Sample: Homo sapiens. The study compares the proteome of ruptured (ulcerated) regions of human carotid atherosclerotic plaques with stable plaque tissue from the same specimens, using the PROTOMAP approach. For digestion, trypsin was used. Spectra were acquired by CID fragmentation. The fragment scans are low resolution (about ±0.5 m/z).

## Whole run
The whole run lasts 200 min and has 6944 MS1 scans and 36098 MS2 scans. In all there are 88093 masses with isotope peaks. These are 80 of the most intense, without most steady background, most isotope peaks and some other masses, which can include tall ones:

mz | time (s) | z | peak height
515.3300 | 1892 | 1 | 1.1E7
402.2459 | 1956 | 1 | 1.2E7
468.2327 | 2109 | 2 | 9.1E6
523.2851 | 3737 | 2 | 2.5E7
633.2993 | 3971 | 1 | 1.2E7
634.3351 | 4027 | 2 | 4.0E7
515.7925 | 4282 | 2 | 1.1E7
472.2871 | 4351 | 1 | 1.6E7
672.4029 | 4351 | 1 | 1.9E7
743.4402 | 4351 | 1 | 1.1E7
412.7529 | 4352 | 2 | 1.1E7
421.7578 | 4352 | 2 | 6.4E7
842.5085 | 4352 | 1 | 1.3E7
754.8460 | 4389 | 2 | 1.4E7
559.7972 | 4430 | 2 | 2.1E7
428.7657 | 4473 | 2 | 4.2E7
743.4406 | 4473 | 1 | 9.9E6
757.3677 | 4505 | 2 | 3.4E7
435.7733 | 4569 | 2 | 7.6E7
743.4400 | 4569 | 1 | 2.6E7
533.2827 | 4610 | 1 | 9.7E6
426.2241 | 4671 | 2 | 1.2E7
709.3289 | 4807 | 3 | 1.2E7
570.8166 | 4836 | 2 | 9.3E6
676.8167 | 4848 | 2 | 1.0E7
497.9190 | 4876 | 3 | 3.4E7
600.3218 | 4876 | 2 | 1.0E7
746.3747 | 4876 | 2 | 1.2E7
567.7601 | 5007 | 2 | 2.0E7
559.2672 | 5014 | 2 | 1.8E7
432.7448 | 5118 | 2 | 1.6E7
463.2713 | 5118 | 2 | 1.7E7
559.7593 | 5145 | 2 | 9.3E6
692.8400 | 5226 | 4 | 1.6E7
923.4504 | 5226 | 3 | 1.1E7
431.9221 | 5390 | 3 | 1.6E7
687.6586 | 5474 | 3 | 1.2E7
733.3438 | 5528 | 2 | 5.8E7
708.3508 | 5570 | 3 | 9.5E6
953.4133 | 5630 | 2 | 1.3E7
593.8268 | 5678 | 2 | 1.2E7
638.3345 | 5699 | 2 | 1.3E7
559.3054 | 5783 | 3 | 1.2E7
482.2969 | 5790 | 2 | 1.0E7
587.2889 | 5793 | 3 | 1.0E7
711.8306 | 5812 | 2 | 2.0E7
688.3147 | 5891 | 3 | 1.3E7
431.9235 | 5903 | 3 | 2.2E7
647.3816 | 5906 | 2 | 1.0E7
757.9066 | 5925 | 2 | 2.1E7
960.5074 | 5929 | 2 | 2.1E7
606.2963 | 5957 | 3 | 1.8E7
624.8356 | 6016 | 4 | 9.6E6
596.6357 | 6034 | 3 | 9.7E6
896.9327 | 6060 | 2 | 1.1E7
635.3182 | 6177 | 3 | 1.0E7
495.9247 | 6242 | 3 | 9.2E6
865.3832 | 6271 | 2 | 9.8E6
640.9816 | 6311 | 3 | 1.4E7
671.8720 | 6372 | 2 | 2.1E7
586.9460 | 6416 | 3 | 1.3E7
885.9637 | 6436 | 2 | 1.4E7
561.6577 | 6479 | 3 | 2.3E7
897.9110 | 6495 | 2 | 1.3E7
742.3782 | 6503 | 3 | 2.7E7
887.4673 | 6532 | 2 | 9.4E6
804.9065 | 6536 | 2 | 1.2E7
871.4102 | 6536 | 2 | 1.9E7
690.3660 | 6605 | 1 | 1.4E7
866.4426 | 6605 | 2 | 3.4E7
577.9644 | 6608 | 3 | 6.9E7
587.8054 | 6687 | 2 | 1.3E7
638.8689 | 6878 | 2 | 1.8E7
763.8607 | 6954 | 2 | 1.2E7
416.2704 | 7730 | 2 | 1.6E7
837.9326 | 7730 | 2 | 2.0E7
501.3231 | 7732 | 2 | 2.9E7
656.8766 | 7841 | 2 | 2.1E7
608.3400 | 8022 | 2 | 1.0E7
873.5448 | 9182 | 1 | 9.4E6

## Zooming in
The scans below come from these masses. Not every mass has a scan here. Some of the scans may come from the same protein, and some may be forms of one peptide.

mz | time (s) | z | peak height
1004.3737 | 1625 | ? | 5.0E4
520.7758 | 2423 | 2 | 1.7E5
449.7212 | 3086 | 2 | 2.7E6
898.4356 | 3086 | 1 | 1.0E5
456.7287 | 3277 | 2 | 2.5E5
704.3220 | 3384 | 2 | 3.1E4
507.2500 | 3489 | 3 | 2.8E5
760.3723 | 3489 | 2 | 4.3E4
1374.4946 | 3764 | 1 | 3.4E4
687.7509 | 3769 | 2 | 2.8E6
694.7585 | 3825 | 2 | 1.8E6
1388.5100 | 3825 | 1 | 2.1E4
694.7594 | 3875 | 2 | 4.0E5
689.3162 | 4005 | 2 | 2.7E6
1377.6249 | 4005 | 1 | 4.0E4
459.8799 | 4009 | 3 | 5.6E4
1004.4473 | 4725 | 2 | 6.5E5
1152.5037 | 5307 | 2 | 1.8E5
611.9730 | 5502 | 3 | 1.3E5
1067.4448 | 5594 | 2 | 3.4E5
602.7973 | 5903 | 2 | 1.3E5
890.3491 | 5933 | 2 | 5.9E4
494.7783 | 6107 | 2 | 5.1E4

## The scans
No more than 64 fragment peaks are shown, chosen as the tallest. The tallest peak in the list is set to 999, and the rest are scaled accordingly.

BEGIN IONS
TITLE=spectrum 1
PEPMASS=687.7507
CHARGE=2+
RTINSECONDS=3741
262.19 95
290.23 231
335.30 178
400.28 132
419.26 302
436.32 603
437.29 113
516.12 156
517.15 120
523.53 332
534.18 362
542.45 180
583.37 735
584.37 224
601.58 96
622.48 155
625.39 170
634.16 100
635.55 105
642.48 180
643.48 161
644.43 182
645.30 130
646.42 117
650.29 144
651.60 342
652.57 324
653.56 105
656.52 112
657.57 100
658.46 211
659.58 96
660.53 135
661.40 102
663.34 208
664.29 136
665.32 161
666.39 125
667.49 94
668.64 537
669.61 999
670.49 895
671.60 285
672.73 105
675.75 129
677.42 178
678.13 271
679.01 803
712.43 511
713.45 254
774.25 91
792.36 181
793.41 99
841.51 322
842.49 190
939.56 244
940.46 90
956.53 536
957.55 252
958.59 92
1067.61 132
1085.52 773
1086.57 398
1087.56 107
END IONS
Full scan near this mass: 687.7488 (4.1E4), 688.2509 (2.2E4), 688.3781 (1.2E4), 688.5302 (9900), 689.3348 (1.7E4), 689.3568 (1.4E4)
Possible peptides:
1. C(+57.02)EEDEEFTC(+57.02)R - very strong
Protein: Plasminogen (PLG, P00747)
Interpreted peaks:
- 335.30: y2 +C(+57.02)R
- 436.32: y3 +T
- 583.37: y4 +F
- 712.43: y5 +E
- 841.51: y6 +E
- 956.53: y7 +D
- 1085.52: y8 +E
- 290.23: b2 +C(+57.02)E
- 419.26: b3 +E
- 534.18: b4 +D
- 663.34: b5 +E
- 792.36: b6 +E
- 262.19: a2
- 939.56: b7 or y7-NH3
- 679.01: p-H2O^2
- 437.29: y3+i
- 584.37: y4+i
- 713.45: y5+i
- 793.41: b6+i
- 842.49: y6+i
- 957.55: y7+i
- 1086.57: y8+i

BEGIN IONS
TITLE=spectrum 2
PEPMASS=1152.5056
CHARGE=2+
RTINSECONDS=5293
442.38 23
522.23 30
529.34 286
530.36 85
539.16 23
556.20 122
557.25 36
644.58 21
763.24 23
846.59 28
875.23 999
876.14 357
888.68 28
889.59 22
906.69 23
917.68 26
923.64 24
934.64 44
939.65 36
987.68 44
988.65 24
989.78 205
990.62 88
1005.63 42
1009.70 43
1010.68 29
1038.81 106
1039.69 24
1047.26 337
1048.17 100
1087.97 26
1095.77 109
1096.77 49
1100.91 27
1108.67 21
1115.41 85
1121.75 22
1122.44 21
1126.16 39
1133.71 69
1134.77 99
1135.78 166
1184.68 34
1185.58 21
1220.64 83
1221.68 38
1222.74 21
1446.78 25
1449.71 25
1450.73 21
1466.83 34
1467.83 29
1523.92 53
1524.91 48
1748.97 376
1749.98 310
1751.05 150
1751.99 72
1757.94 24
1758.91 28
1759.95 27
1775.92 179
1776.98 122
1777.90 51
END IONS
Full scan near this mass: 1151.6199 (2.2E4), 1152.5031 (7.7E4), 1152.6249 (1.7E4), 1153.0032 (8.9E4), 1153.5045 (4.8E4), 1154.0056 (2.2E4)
Possible peptides:
1. NPDNDPQGPWC(+71.04)YTTDPEKR - moderate
Protein: Plasminogen (PLG, P00747), if the peptide is right
Interpreted peaks:
- 529.34: y4
- 644.58: y5 +D
- 846.59: y7 +TT
- 1009.70: y8 +Y
- 1466.83: y11 +PWC(+71.04)
- 1523.92: y12 +G
- 1748.97: y14 +PQ
- 875.23: y14^2
- 989.78: y16^2 +ND
- 1047.26: y17^2 +D
- 1095.77: y18^2 +P
- 556.20: b5
- 1121.75: b10
- 1775.92: b15
- 1449.71: y11-NH3
- 539.16: b5-NH3
- 917.68: b9-H2O
- 1757.94: b15-H2O
- 530.36: y4+i
- 557.25: b5+i
- 1010.68: y8+i
- 1450.73: y11-NH3+i
- 1467.83: y11+i
- 1524.91: y12+i
- 1749.98: y14+i
- 1776.98: b15+i

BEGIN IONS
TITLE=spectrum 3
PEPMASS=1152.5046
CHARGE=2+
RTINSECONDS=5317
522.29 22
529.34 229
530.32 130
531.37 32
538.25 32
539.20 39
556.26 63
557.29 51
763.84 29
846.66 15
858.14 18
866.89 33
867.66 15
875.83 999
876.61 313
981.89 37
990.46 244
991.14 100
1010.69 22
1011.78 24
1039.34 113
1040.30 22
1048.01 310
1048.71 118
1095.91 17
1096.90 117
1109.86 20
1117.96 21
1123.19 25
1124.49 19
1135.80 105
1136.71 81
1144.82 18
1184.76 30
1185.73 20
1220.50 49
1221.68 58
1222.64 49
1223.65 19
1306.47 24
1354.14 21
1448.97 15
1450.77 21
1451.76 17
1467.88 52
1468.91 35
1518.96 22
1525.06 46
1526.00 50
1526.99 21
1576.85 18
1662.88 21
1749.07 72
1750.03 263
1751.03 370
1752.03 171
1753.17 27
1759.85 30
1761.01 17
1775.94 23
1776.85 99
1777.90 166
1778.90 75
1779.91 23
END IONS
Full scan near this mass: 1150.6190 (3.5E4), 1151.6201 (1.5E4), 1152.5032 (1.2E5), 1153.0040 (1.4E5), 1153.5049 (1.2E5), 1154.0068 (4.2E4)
Possible peptides:
1. NPDNDPQGPWC(+71.04)YTTDPEKR - very weak
Protein: Plasminogen (PLG, P00747), if the peptide is right
Interpreted peaks:
- 529.34: y4
- 556.26: b5
- 1775.94: b15
- 538.25: b5-H2O
- 539.20: b5-NH3

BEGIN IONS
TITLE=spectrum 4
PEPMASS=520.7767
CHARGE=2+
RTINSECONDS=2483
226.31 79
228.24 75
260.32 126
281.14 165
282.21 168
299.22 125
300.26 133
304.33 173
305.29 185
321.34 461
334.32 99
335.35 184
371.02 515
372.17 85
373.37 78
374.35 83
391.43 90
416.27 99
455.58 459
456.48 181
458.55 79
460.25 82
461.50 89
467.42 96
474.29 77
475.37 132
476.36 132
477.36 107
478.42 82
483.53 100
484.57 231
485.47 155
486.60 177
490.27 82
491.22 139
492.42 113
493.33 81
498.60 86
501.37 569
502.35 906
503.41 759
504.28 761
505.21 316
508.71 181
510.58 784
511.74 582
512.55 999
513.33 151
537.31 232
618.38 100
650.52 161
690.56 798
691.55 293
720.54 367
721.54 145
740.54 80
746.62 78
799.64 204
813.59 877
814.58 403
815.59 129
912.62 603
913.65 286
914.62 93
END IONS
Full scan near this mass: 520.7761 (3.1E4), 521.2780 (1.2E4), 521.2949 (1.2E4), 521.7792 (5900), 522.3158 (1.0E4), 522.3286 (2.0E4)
Possible peptides:
1. KVYLSEC(+71.04)K - moderate
Protein: Plasminogen (PLG, P00747), if the peptide is right
Interpreted peaks:
- 321.34: y2 +C(+71.04)K
- 537.31: y4 +SE
- 650.52: y5 +L
- 813.59: y6 +Y
- 912.62: y7 +V
- 228.24: b2 +KV
- 391.43: b3 +Y
- 720.54: b6 +LSE
- 374.35: b3-NH3
- 721.54: b6+i
- 814.58: y6+i
- 913.65: y7+i

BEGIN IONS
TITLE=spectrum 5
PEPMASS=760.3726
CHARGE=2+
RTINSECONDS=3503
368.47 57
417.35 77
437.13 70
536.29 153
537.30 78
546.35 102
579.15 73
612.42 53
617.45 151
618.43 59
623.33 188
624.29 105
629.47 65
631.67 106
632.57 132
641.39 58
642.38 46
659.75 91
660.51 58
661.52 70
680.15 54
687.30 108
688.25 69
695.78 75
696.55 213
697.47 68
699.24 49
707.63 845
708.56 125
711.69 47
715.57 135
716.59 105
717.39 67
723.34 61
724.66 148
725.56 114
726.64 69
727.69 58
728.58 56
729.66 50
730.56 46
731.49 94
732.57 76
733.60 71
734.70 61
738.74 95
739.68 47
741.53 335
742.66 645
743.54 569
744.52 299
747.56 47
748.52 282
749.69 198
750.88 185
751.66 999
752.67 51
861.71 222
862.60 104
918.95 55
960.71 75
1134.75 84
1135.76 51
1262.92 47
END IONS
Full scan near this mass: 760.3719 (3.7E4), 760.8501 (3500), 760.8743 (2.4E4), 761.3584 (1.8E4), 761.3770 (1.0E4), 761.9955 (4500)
Possible peptides:
1. EQQC(+71.04)VIMAENRK - strong
Protein: Plasminogen (PLG, P00747) (or a close relative)
Interpreted peaks:
- 417.35: y3 +NRK
- 546.35: y4 +E
- 617.45: y5 +A
- 748.52: y6 +M
- 861.71: y7 +I
- 960.71: y8 +V
- 1134.75: y9 +C(+71.04)
- 1262.92: y10 +Q
- 731.49: y6-NH3
- 641.39: b5-H2O
- 751.66: p-H2O^2
- 618.43: y5+i
- 862.60: y7+i
- 1135.76: y9+i

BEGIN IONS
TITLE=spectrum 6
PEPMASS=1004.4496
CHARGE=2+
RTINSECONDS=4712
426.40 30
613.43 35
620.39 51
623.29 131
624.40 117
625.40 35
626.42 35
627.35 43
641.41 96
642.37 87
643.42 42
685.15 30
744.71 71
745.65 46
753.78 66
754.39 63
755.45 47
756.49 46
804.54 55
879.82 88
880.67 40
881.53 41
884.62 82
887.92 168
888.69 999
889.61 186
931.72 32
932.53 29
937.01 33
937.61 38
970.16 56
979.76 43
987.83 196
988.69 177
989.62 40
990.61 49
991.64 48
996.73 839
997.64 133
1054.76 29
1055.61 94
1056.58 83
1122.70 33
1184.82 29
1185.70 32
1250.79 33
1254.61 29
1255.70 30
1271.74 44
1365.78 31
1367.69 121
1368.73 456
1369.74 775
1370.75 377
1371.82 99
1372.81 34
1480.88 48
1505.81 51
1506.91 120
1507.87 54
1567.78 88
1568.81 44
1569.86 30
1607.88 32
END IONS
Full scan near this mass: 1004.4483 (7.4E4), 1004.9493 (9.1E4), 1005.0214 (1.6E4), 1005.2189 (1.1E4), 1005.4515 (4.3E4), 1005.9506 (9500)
Possible peptides:
1. FSPATHPSEGLEE(+14.02)NYC(+57.02)R - very weak
2. FSPATHPSEGLEENYC(+57.02)R(+14.02) - very weak
The doubt is over which residue is modified.
Protein: Plasminogen (PLG, P00747), if the peptide is right
Interpreted peaks (top candidate):
- 884.62: y6
- 1054.76: y8 +GL
- 1367.69: y11 +PSE
- 641.41: b6
- 623.29: b6-H2O
- 613.43: a6
- 1368.73: a13

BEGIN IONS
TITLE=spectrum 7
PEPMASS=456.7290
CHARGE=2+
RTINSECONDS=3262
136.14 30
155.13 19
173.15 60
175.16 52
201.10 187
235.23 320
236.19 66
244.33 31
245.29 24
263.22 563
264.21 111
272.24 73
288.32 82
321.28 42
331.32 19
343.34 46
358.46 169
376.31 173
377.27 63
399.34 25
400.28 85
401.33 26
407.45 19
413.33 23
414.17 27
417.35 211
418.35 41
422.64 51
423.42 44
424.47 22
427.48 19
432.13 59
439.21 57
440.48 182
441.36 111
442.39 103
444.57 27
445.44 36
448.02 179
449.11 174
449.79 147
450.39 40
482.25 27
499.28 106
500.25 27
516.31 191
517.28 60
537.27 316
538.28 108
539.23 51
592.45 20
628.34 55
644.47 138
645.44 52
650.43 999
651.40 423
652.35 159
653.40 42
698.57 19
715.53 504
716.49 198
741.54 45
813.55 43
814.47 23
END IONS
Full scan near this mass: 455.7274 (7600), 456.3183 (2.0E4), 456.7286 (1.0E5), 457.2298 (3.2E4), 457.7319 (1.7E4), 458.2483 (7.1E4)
Possible peptides:
1. VYLSEC(+71.04)K - moderate
Protein: Plasminogen (PLG, P00747), if the peptide is right
Interpreted peaks:
- 321.28: y2 +C(+71.04)K
- 450.39: y3 +E
- 537.27: y4 +S
- 650.43: y5 +L
- 813.55: y6 +Y
- 263.22: b2 +VY
- 376.31: b3 +L
- 592.45: b5 +SE
- 235.23: a2
- 448.02: p-H2O^2
- 136.14: immonium Y
- 377.27: b3+i
- 538.28: y4+i
- 651.40: y5+i
- 814.47: y6+i

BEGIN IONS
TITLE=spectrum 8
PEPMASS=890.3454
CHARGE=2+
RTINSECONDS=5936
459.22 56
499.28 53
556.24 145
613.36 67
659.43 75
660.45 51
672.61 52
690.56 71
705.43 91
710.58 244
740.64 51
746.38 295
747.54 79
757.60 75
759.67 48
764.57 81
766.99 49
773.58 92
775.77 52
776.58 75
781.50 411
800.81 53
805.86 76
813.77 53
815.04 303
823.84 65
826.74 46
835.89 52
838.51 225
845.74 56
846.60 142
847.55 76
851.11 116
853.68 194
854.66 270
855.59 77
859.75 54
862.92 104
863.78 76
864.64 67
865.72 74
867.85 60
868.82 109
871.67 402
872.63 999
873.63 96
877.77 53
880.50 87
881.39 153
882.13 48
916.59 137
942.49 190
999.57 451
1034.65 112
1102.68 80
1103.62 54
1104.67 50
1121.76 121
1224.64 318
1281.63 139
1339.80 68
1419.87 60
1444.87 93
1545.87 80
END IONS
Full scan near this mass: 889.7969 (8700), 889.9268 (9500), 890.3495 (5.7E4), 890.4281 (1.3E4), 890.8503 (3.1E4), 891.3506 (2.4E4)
Possible peptides:
1. NPDNDPQGPWC(+57.02)YTTD - very strong
Protein: Plasminogen (PLG, P00747)
Interpreted peaks:
- 499.28: y4
- 659.43: y5 +C(+57.02)
- 942.49: y7 +PW
- 999.57: y8 +G
- 1224.64: y10 +PQ
- 1339.80: y11 +D
- 556.24: b5
- 781.50: b7 +PQ
- 838.51: b8 +G
- 1121.76: b10 +PW
- 1281.63: b11 +C(+57.02)
- 1545.87: b13 +YT
- 881.39: p-H2O^2

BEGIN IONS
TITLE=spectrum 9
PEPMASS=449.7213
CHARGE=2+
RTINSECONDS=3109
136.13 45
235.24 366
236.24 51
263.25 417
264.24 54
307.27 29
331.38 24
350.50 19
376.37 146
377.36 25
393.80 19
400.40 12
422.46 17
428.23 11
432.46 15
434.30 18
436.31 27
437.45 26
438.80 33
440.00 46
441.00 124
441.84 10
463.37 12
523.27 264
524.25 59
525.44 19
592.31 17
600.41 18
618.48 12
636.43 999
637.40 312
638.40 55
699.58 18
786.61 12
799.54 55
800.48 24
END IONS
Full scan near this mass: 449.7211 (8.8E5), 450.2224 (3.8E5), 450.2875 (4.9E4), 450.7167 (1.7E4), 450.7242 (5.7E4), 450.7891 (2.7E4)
Possible peptides:
1. VYLSEC(+57.02)K - very strong
Protein: Plasminogen (PLG, P00747)
Interpreted peaks:
- 307.27: y2 +C(+57.02)K
- 436.31: y3 +E
- 523.27: y4 +S
- 636.43: y5 +L
- 799.54: y6 +Y
- 263.25: b2 +VY
- 376.37: b3 +L
- 463.37: b4 +S
- 235.24: a2
- 441.00: p-H2O^2
- 136.13: immonium Y
- 377.36: b3+i
- 524.25: y4+i
- 637.40: y5+i
- 800.48: y6+i

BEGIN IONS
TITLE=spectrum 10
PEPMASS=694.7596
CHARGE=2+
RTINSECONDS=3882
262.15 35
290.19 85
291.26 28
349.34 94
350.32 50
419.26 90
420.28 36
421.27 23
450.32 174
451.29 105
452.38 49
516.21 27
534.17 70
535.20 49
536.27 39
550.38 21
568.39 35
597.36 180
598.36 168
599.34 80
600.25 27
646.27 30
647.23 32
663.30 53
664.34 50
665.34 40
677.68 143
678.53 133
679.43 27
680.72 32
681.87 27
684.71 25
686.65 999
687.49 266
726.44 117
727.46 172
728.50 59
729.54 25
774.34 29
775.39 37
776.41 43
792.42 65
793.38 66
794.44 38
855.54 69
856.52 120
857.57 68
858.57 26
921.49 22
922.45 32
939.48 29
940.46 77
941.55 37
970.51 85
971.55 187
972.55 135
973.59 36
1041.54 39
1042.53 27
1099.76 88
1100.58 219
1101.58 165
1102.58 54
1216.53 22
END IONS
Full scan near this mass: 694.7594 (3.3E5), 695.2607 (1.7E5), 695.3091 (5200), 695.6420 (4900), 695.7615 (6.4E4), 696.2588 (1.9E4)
Relative to scan 1, this peptide measures about 14.02 Da heavier. Recurring here: scan 1's b2, b3, b4, b5 and b6. Shifted by that mass: that scan's y2 to 349.34, y3 to 450.32, y4 to 597.36, y5 to 726.44, y6 to 855.54.
Possible peptides:
1. C(+57.02)EEDEEFTC(+57.02)R(+14.02) - strong
Protein: Plasminogen (PLG, P00747)
Interpreted peaks:
- 349.34: y2 +C(+57.02)R(+14.02)
- 450.32: y3 +T
- 597.36: y4 +F
- 726.44: y5 +E
- 855.54: y6 +E
- 970.51: y7 +D
- 550.38: y8^2 +E
- 290.19: b2 +C(+57.02)E
- 419.26: b3 +E
- 534.17: b4 +D
- 663.30: b5 +E
- 792.42: b6 +E
- 939.48: b7 +F
- 516.21: b4-H2O
- 774.34: b6-H2O
- 921.49: b7-H2O
- 262.15: a2
- 420.28: b3+i

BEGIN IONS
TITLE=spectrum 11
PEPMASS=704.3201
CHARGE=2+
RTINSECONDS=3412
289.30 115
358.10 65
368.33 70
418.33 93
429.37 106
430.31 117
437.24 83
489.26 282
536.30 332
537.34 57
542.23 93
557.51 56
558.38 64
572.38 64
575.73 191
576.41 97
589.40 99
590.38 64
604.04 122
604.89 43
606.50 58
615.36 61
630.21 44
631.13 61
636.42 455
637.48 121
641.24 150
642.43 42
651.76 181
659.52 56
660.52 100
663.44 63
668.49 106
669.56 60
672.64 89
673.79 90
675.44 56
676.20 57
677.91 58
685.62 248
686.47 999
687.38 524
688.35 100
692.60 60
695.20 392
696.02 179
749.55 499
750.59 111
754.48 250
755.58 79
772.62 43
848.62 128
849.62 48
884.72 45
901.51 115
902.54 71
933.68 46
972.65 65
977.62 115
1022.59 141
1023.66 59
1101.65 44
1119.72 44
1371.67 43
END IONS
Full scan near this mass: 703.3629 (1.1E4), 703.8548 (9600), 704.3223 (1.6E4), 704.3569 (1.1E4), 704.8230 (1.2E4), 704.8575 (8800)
Relative to scan 5, the neutral mass is about 112.11 Da lighter. Moved by the same mass: that scan's y6 to 636.42 (y5 here), y7 to 749.55 (y6 here), y8 to 848.62 (y7 here), y9 to 1022.59 (y8 here).
Possible peptides:
1. EQQC(+71.04)VIM(+15.99)AENR - strong
Protein: Plasminogen (PLG, P00747) (or a close relative)
Interpreted peaks:
- 289.30: y2 +NR
- 418.33: y3 +E
- 489.26: y4 +A
- 636.42: y5 +M(+15.99)
- 749.55: y6 +I
- 848.62: y7 +V
- 1022.59: y8 +C(+71.04)
- 659.52: b5
- 772.62: b6 +I
- 1119.72: b9 +M(+15.99)AE
- 368.33: b3-H2O
- 542.23: b4-H2O
- 754.48: b6-H2O
- 901.51: b7-H2O
- 972.65: b8-H2O
- 1101.65: b9-H2O
- 695.20: p-H2O^2
- 637.48: y5+i
- 750.59: y6+i
- 849.62: y7+i
- 1023.66: y8+i

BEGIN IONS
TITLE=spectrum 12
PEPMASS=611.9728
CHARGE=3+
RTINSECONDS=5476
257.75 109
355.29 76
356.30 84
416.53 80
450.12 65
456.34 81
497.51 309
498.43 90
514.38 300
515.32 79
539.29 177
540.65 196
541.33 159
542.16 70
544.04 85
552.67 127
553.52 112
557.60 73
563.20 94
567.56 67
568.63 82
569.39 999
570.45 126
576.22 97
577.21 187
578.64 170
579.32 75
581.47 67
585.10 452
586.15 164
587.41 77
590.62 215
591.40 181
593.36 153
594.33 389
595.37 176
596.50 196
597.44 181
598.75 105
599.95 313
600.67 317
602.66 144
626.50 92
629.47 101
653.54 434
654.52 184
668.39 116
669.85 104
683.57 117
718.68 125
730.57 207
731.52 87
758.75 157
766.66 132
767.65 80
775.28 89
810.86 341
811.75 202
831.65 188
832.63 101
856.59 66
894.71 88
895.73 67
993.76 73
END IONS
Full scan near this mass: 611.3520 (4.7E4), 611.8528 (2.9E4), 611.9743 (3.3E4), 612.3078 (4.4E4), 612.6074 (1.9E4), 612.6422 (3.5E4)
Possible peptides:
1. ELRPWC(+71.04)FTTDPNKR - moderate
Protein: Plasminogen (PLG, P00747), if the peptide is right
Interpreted peaks:
- 514.38: y4
- 629.47: y5 +D
- 730.57: y6 +T
- 831.65: y7 +T
- 416.53: y7^2
- 577.21: y9^2 +C(+71.04)F
- 669.85: y10^2 +W
- 718.68: y11^2 +P
- 569.39: y13^3 +LR
- 856.59: b6
- 766.66: b12^2
- 544.04: b8-H2O^2
- 515.32: y4+i
- 731.52: y6+i
- 832.63: y7+i

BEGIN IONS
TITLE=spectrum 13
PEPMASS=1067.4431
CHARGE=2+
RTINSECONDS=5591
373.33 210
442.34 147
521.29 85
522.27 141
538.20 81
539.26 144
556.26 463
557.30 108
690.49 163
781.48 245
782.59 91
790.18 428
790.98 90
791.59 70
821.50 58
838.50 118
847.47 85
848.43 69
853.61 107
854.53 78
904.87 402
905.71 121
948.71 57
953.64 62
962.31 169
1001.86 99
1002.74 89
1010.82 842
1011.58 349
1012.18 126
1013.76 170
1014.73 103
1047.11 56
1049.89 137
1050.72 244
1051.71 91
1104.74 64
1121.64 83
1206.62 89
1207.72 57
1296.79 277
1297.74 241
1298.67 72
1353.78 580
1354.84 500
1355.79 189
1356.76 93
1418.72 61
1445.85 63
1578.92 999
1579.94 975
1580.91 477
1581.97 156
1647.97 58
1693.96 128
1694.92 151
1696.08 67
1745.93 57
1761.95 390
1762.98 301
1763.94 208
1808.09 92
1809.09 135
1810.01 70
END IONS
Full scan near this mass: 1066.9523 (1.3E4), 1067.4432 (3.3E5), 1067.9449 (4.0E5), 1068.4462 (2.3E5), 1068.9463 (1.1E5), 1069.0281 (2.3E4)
Against scan 8, the neutral mass is about 354.20 Da heavier. Shared peaks include scan 8's b5, b7, b8 and b10. Moved by the same mass: that scan's y4 to 853.61 (y7 here), y5 to 1013.76 (y8 here), y7 to 1296.79 (y10 here), y8 to 1353.78 (y11 here), y10 to 1578.92 (y13 here).
Possible peptides:
1. NPDNDPQGPWC(+57.02)YTTDPEK - very strong
Protein: Plasminogen (PLG, P00747)
Interpreted peaks:
- 373.33: y3 +PEK
- 690.49: y6 +TTD
- 853.61: y7 +Y
- 1013.76: y8 +C(+57.02)
- 1296.79: y10 +PW
- 1353.78: y11 +G
- 1578.92: y13 +PQ
- 790.18: y13^2
- 1693.96: y14 +D
- 847.47: y14^2
- 1808.09: y15 +N
- 904.87: y15^2
- 962.31: y16^2 +D
- 1010.82: y17^2 +P
- 556.26: b5
- 781.48: b7 +PQ
- 838.50: b8 +G
- 1121.64: b10 +PW
- 1761.95: b15
- 538.20: b5-H2O
- 539.26: b5-NH3
- 821.50: b8-NH3
- 1104.74: b10-NH3
- 557.30: b5+i
- 782.59: b7+i
- 1014.73: y8+i
- 1297.74: y10+i
- 1354.84: y11+i
- 1579.94: y13+i
- 1694.92: y14+i
- 1762.98: b15+i

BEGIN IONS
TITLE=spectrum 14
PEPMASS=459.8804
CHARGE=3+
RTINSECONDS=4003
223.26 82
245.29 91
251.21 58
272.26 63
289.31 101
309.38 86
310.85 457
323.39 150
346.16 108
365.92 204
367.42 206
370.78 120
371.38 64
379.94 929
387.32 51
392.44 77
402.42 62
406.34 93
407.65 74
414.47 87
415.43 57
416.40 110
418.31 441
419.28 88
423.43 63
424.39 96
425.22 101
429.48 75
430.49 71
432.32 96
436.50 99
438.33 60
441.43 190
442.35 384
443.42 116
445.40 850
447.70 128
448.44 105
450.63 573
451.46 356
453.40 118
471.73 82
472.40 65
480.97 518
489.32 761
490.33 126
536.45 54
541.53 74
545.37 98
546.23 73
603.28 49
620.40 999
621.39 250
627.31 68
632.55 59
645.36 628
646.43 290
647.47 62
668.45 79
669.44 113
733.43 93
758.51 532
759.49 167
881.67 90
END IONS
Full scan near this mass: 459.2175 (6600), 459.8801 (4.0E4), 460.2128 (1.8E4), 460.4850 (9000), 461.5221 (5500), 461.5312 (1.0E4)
Relative to scan 11, this peptide measures about 30.01 Da lighter. The peaks in common include scan 11's y2, y3 and y4.
Possible peptides:
1. EQQC(+57.02)VIMAENR - very strong
Protein: Plasminogen (PLG, P00747) (or a close relative)
Interpreted peaks:
- 289.31: y2 +NR
- 418.31: y3 +E
- 489.32: y4 +A
- 245.29: y4^2
- 620.40: y5 +M
- 310.85: y5^2
- 733.43: y6 +I
- 367.42: y6^2
- 645.36: b5
- 323.39: b5^2
- 758.51: b6 +I
- 379.94: b6^2
- 445.40: b7^2 +M
- 480.97: b8^2 +A
- 545.37: b9^2 +E
- 272.26: y2-NH3
- 627.31: b5-H2O
- 370.78: b6-H2O^2
- 436.50: b7-H2O^2
- 536.45: b9-H2O^2
- 419.28: y3+i
- 490.33: y4+i
- 621.39: y5+i
- 646.43: b5+i
- 759.49: b6+i

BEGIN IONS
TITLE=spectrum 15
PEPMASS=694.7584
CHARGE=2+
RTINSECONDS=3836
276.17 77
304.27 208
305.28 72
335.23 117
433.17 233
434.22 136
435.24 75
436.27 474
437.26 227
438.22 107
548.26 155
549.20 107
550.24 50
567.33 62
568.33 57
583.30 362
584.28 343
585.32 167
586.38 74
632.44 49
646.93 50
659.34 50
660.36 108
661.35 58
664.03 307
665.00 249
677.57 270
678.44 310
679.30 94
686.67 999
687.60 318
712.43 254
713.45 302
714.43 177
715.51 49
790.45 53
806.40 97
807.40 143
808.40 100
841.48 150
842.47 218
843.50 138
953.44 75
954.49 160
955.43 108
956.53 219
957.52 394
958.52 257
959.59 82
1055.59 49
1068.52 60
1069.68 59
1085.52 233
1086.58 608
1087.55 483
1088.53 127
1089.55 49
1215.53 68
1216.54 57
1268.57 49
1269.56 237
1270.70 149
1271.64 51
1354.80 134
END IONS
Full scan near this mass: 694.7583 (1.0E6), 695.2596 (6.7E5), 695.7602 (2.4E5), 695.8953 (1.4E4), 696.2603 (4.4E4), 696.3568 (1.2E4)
Against scan 1, this peptide measures about 14.02 Da heavier. Recurring here: scan 1's y2, y3, y4, y5, y6, y7 and y8. Moved by the same mass: scan 1's b2 to 304.27, b3 to 433.17, b4 to 548.26, b6 to 806.40.
Possible peptides:
1. C(+57.02)E(+14.02)EDEEFTC(+57.02)R - strong
Protein: Plasminogen (PLG, P00747)
Interpreted peaks:
- 335.23: y2 +C(+57.02)R
- 436.27: y3 +T
- 583.30: y4 +F
- 712.43: y5 +E
- 841.48: y6 +E
- 956.53: y7 +D
- 1085.52: y8 +E
- 304.27: b2 +C(+57.02)E(+14.02)
- 433.17: b3 +E
- 548.26: b4 +D
- 806.40: b6 +EE
- 953.44: b7 +F
- 1068.52: y8-NH3
- 659.34: b5-H2O
- 276.17: a2
- 686.67: p-NH3^2

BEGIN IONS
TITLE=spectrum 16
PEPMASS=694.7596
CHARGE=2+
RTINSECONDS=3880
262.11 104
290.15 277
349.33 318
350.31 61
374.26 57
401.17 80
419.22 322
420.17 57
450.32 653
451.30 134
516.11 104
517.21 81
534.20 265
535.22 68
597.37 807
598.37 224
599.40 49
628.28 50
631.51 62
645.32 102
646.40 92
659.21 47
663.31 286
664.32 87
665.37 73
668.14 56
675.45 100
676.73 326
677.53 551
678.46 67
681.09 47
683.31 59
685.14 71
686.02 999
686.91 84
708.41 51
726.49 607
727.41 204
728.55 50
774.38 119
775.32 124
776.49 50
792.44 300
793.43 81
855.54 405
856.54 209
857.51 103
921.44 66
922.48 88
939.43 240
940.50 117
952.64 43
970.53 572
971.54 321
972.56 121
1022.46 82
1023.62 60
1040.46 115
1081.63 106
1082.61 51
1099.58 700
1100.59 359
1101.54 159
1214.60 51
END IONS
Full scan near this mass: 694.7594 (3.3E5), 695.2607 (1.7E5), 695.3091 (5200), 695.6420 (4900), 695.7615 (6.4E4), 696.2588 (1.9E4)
Relative to scan 1, the neutral mass is about 14.02 Da heavier. The peaks in common include that scan's b2, b3, b4, b5 and b6. Moved by the same mass: scan 1's y2 to 349.33, y3 to 450.32, y4 to 597.37, y5 to 726.49, y6 to 855.54.
Possible peptides:
1. C(+57.02)EEDEEFTC(+71.04)R - strong
Protein: Plasminogen (PLG, P00747)
Interpreted peaks:
- 349.33: y2 +C(+71.04)R
- 450.32: y3 +T
- 597.37: y4 +F
- 726.49: y5 +E
- 855.54: y6 +E
- 970.53: y7 +D
- 1099.58: y8 +E
- 290.15: b2 +C(+57.02)E
- 419.22: b3 +E
- 534.20: b4 +D
- 663.31: b5 +E
- 792.44: b6 +E
- 939.43: b7 +F
- 1040.46: b8 +T
- 1214.60: b9 +C(+71.04)
- 708.41: y5-H2O
- 952.64: y7-H2O
- 1081.63: y8-H2O
- 401.17: b3-H2O
- 516.11: b4-H2O
- 645.32: b5-H2O
- 774.38: b6-H2O
- 921.44: b7-H2O
- 1022.46: b8-H2O
- 262.11: a2
- 686.02: p-H2O^2
- 350.31: y2+i
- 420.17: b3+i
- 451.30: y3+i
- 535.22: b4+i
- 598.37: y4+i
- 664.32: b5+i
- 727.41: y5+i
- 793.43: b6+i
- 856.54: y6+i
- 940.50: b7+i
- 971.54: y7+i
- 1023.62: b8-H2O+i
- 1100.59: y8+i

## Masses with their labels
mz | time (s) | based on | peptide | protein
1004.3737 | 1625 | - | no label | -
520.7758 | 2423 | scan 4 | KVYLSEC(+71.04)K (uncertain) | PLG, if the peptide is right
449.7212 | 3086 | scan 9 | VYLSEC(+57.02)K | PLG
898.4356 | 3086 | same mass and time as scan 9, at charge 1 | VYLSEC(+57.02)K | PLG
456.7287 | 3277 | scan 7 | VYLSEC(+71.04)K (uncertain) | PLG, if the peptide is right
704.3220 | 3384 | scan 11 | EQQC(+71.04)VIM(+15.99)AENR | PLG (or a close relative)
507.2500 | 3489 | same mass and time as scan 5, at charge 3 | EQQC(+71.04)VIMAENRK | PLG (or a close relative)
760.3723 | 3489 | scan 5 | EQQC(+71.04)VIMAENRK | PLG (or a close relative)
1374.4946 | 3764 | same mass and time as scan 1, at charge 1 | C(+57.02)EEDEEFTC(+57.02)R | PLG
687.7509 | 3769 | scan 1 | C(+57.02)EEDEEFTC(+57.02)R | PLG
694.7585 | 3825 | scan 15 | C(+57.02)E(+14.02)EDEEFTC(+57.02)R | PLG
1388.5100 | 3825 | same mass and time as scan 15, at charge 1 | C(+57.02)E(+14.02)EDEEFTC(+57.02)R | PLG
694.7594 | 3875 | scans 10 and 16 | C(+57.02)EEDEEFTC(+57.02)R(+14.02) | PLG
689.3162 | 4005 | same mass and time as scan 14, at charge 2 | EQQC(+57.02)VIMAENR | PLG (or a close relative)
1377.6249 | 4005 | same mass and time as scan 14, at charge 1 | EQQC(+57.02)VIMAENR | PLG (or a close relative)
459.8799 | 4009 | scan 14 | EQQC(+57.02)VIMAENR | PLG (or a close relative)
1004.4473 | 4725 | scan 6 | FSPATHPSEGLEE(+14.02)NYC(+57.02)R (only a guess) | PLG, if the peptide is right
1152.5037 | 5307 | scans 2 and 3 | NPDNDPQGPWC(+71.04)YTTDPEKR (uncertain) | PLG, if the peptide is right
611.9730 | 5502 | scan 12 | ELRPWC(+71.04)FTTDPNKR (uncertain) | PLG, if the peptide is right
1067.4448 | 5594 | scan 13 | NPDNDPQGPWC(+57.02)YTTDPEK | PLG
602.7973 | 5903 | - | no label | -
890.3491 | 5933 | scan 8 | NPDNDPQGPWC(+57.02)YTTD | PLG
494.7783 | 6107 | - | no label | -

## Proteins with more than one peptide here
- Scans 1, 5, 8, 9, 10, 11, 13, 14, 15 and 16: 6 peptides of Plasminogen (PLG, P00747). These scans cover residues 53-62, 70-81, 98-104 and 154-171 of its 810 residues. 2 of the peptides could also come from a close relative. Scans 2, 3, 4, 6, 7 and 12 may belong here too.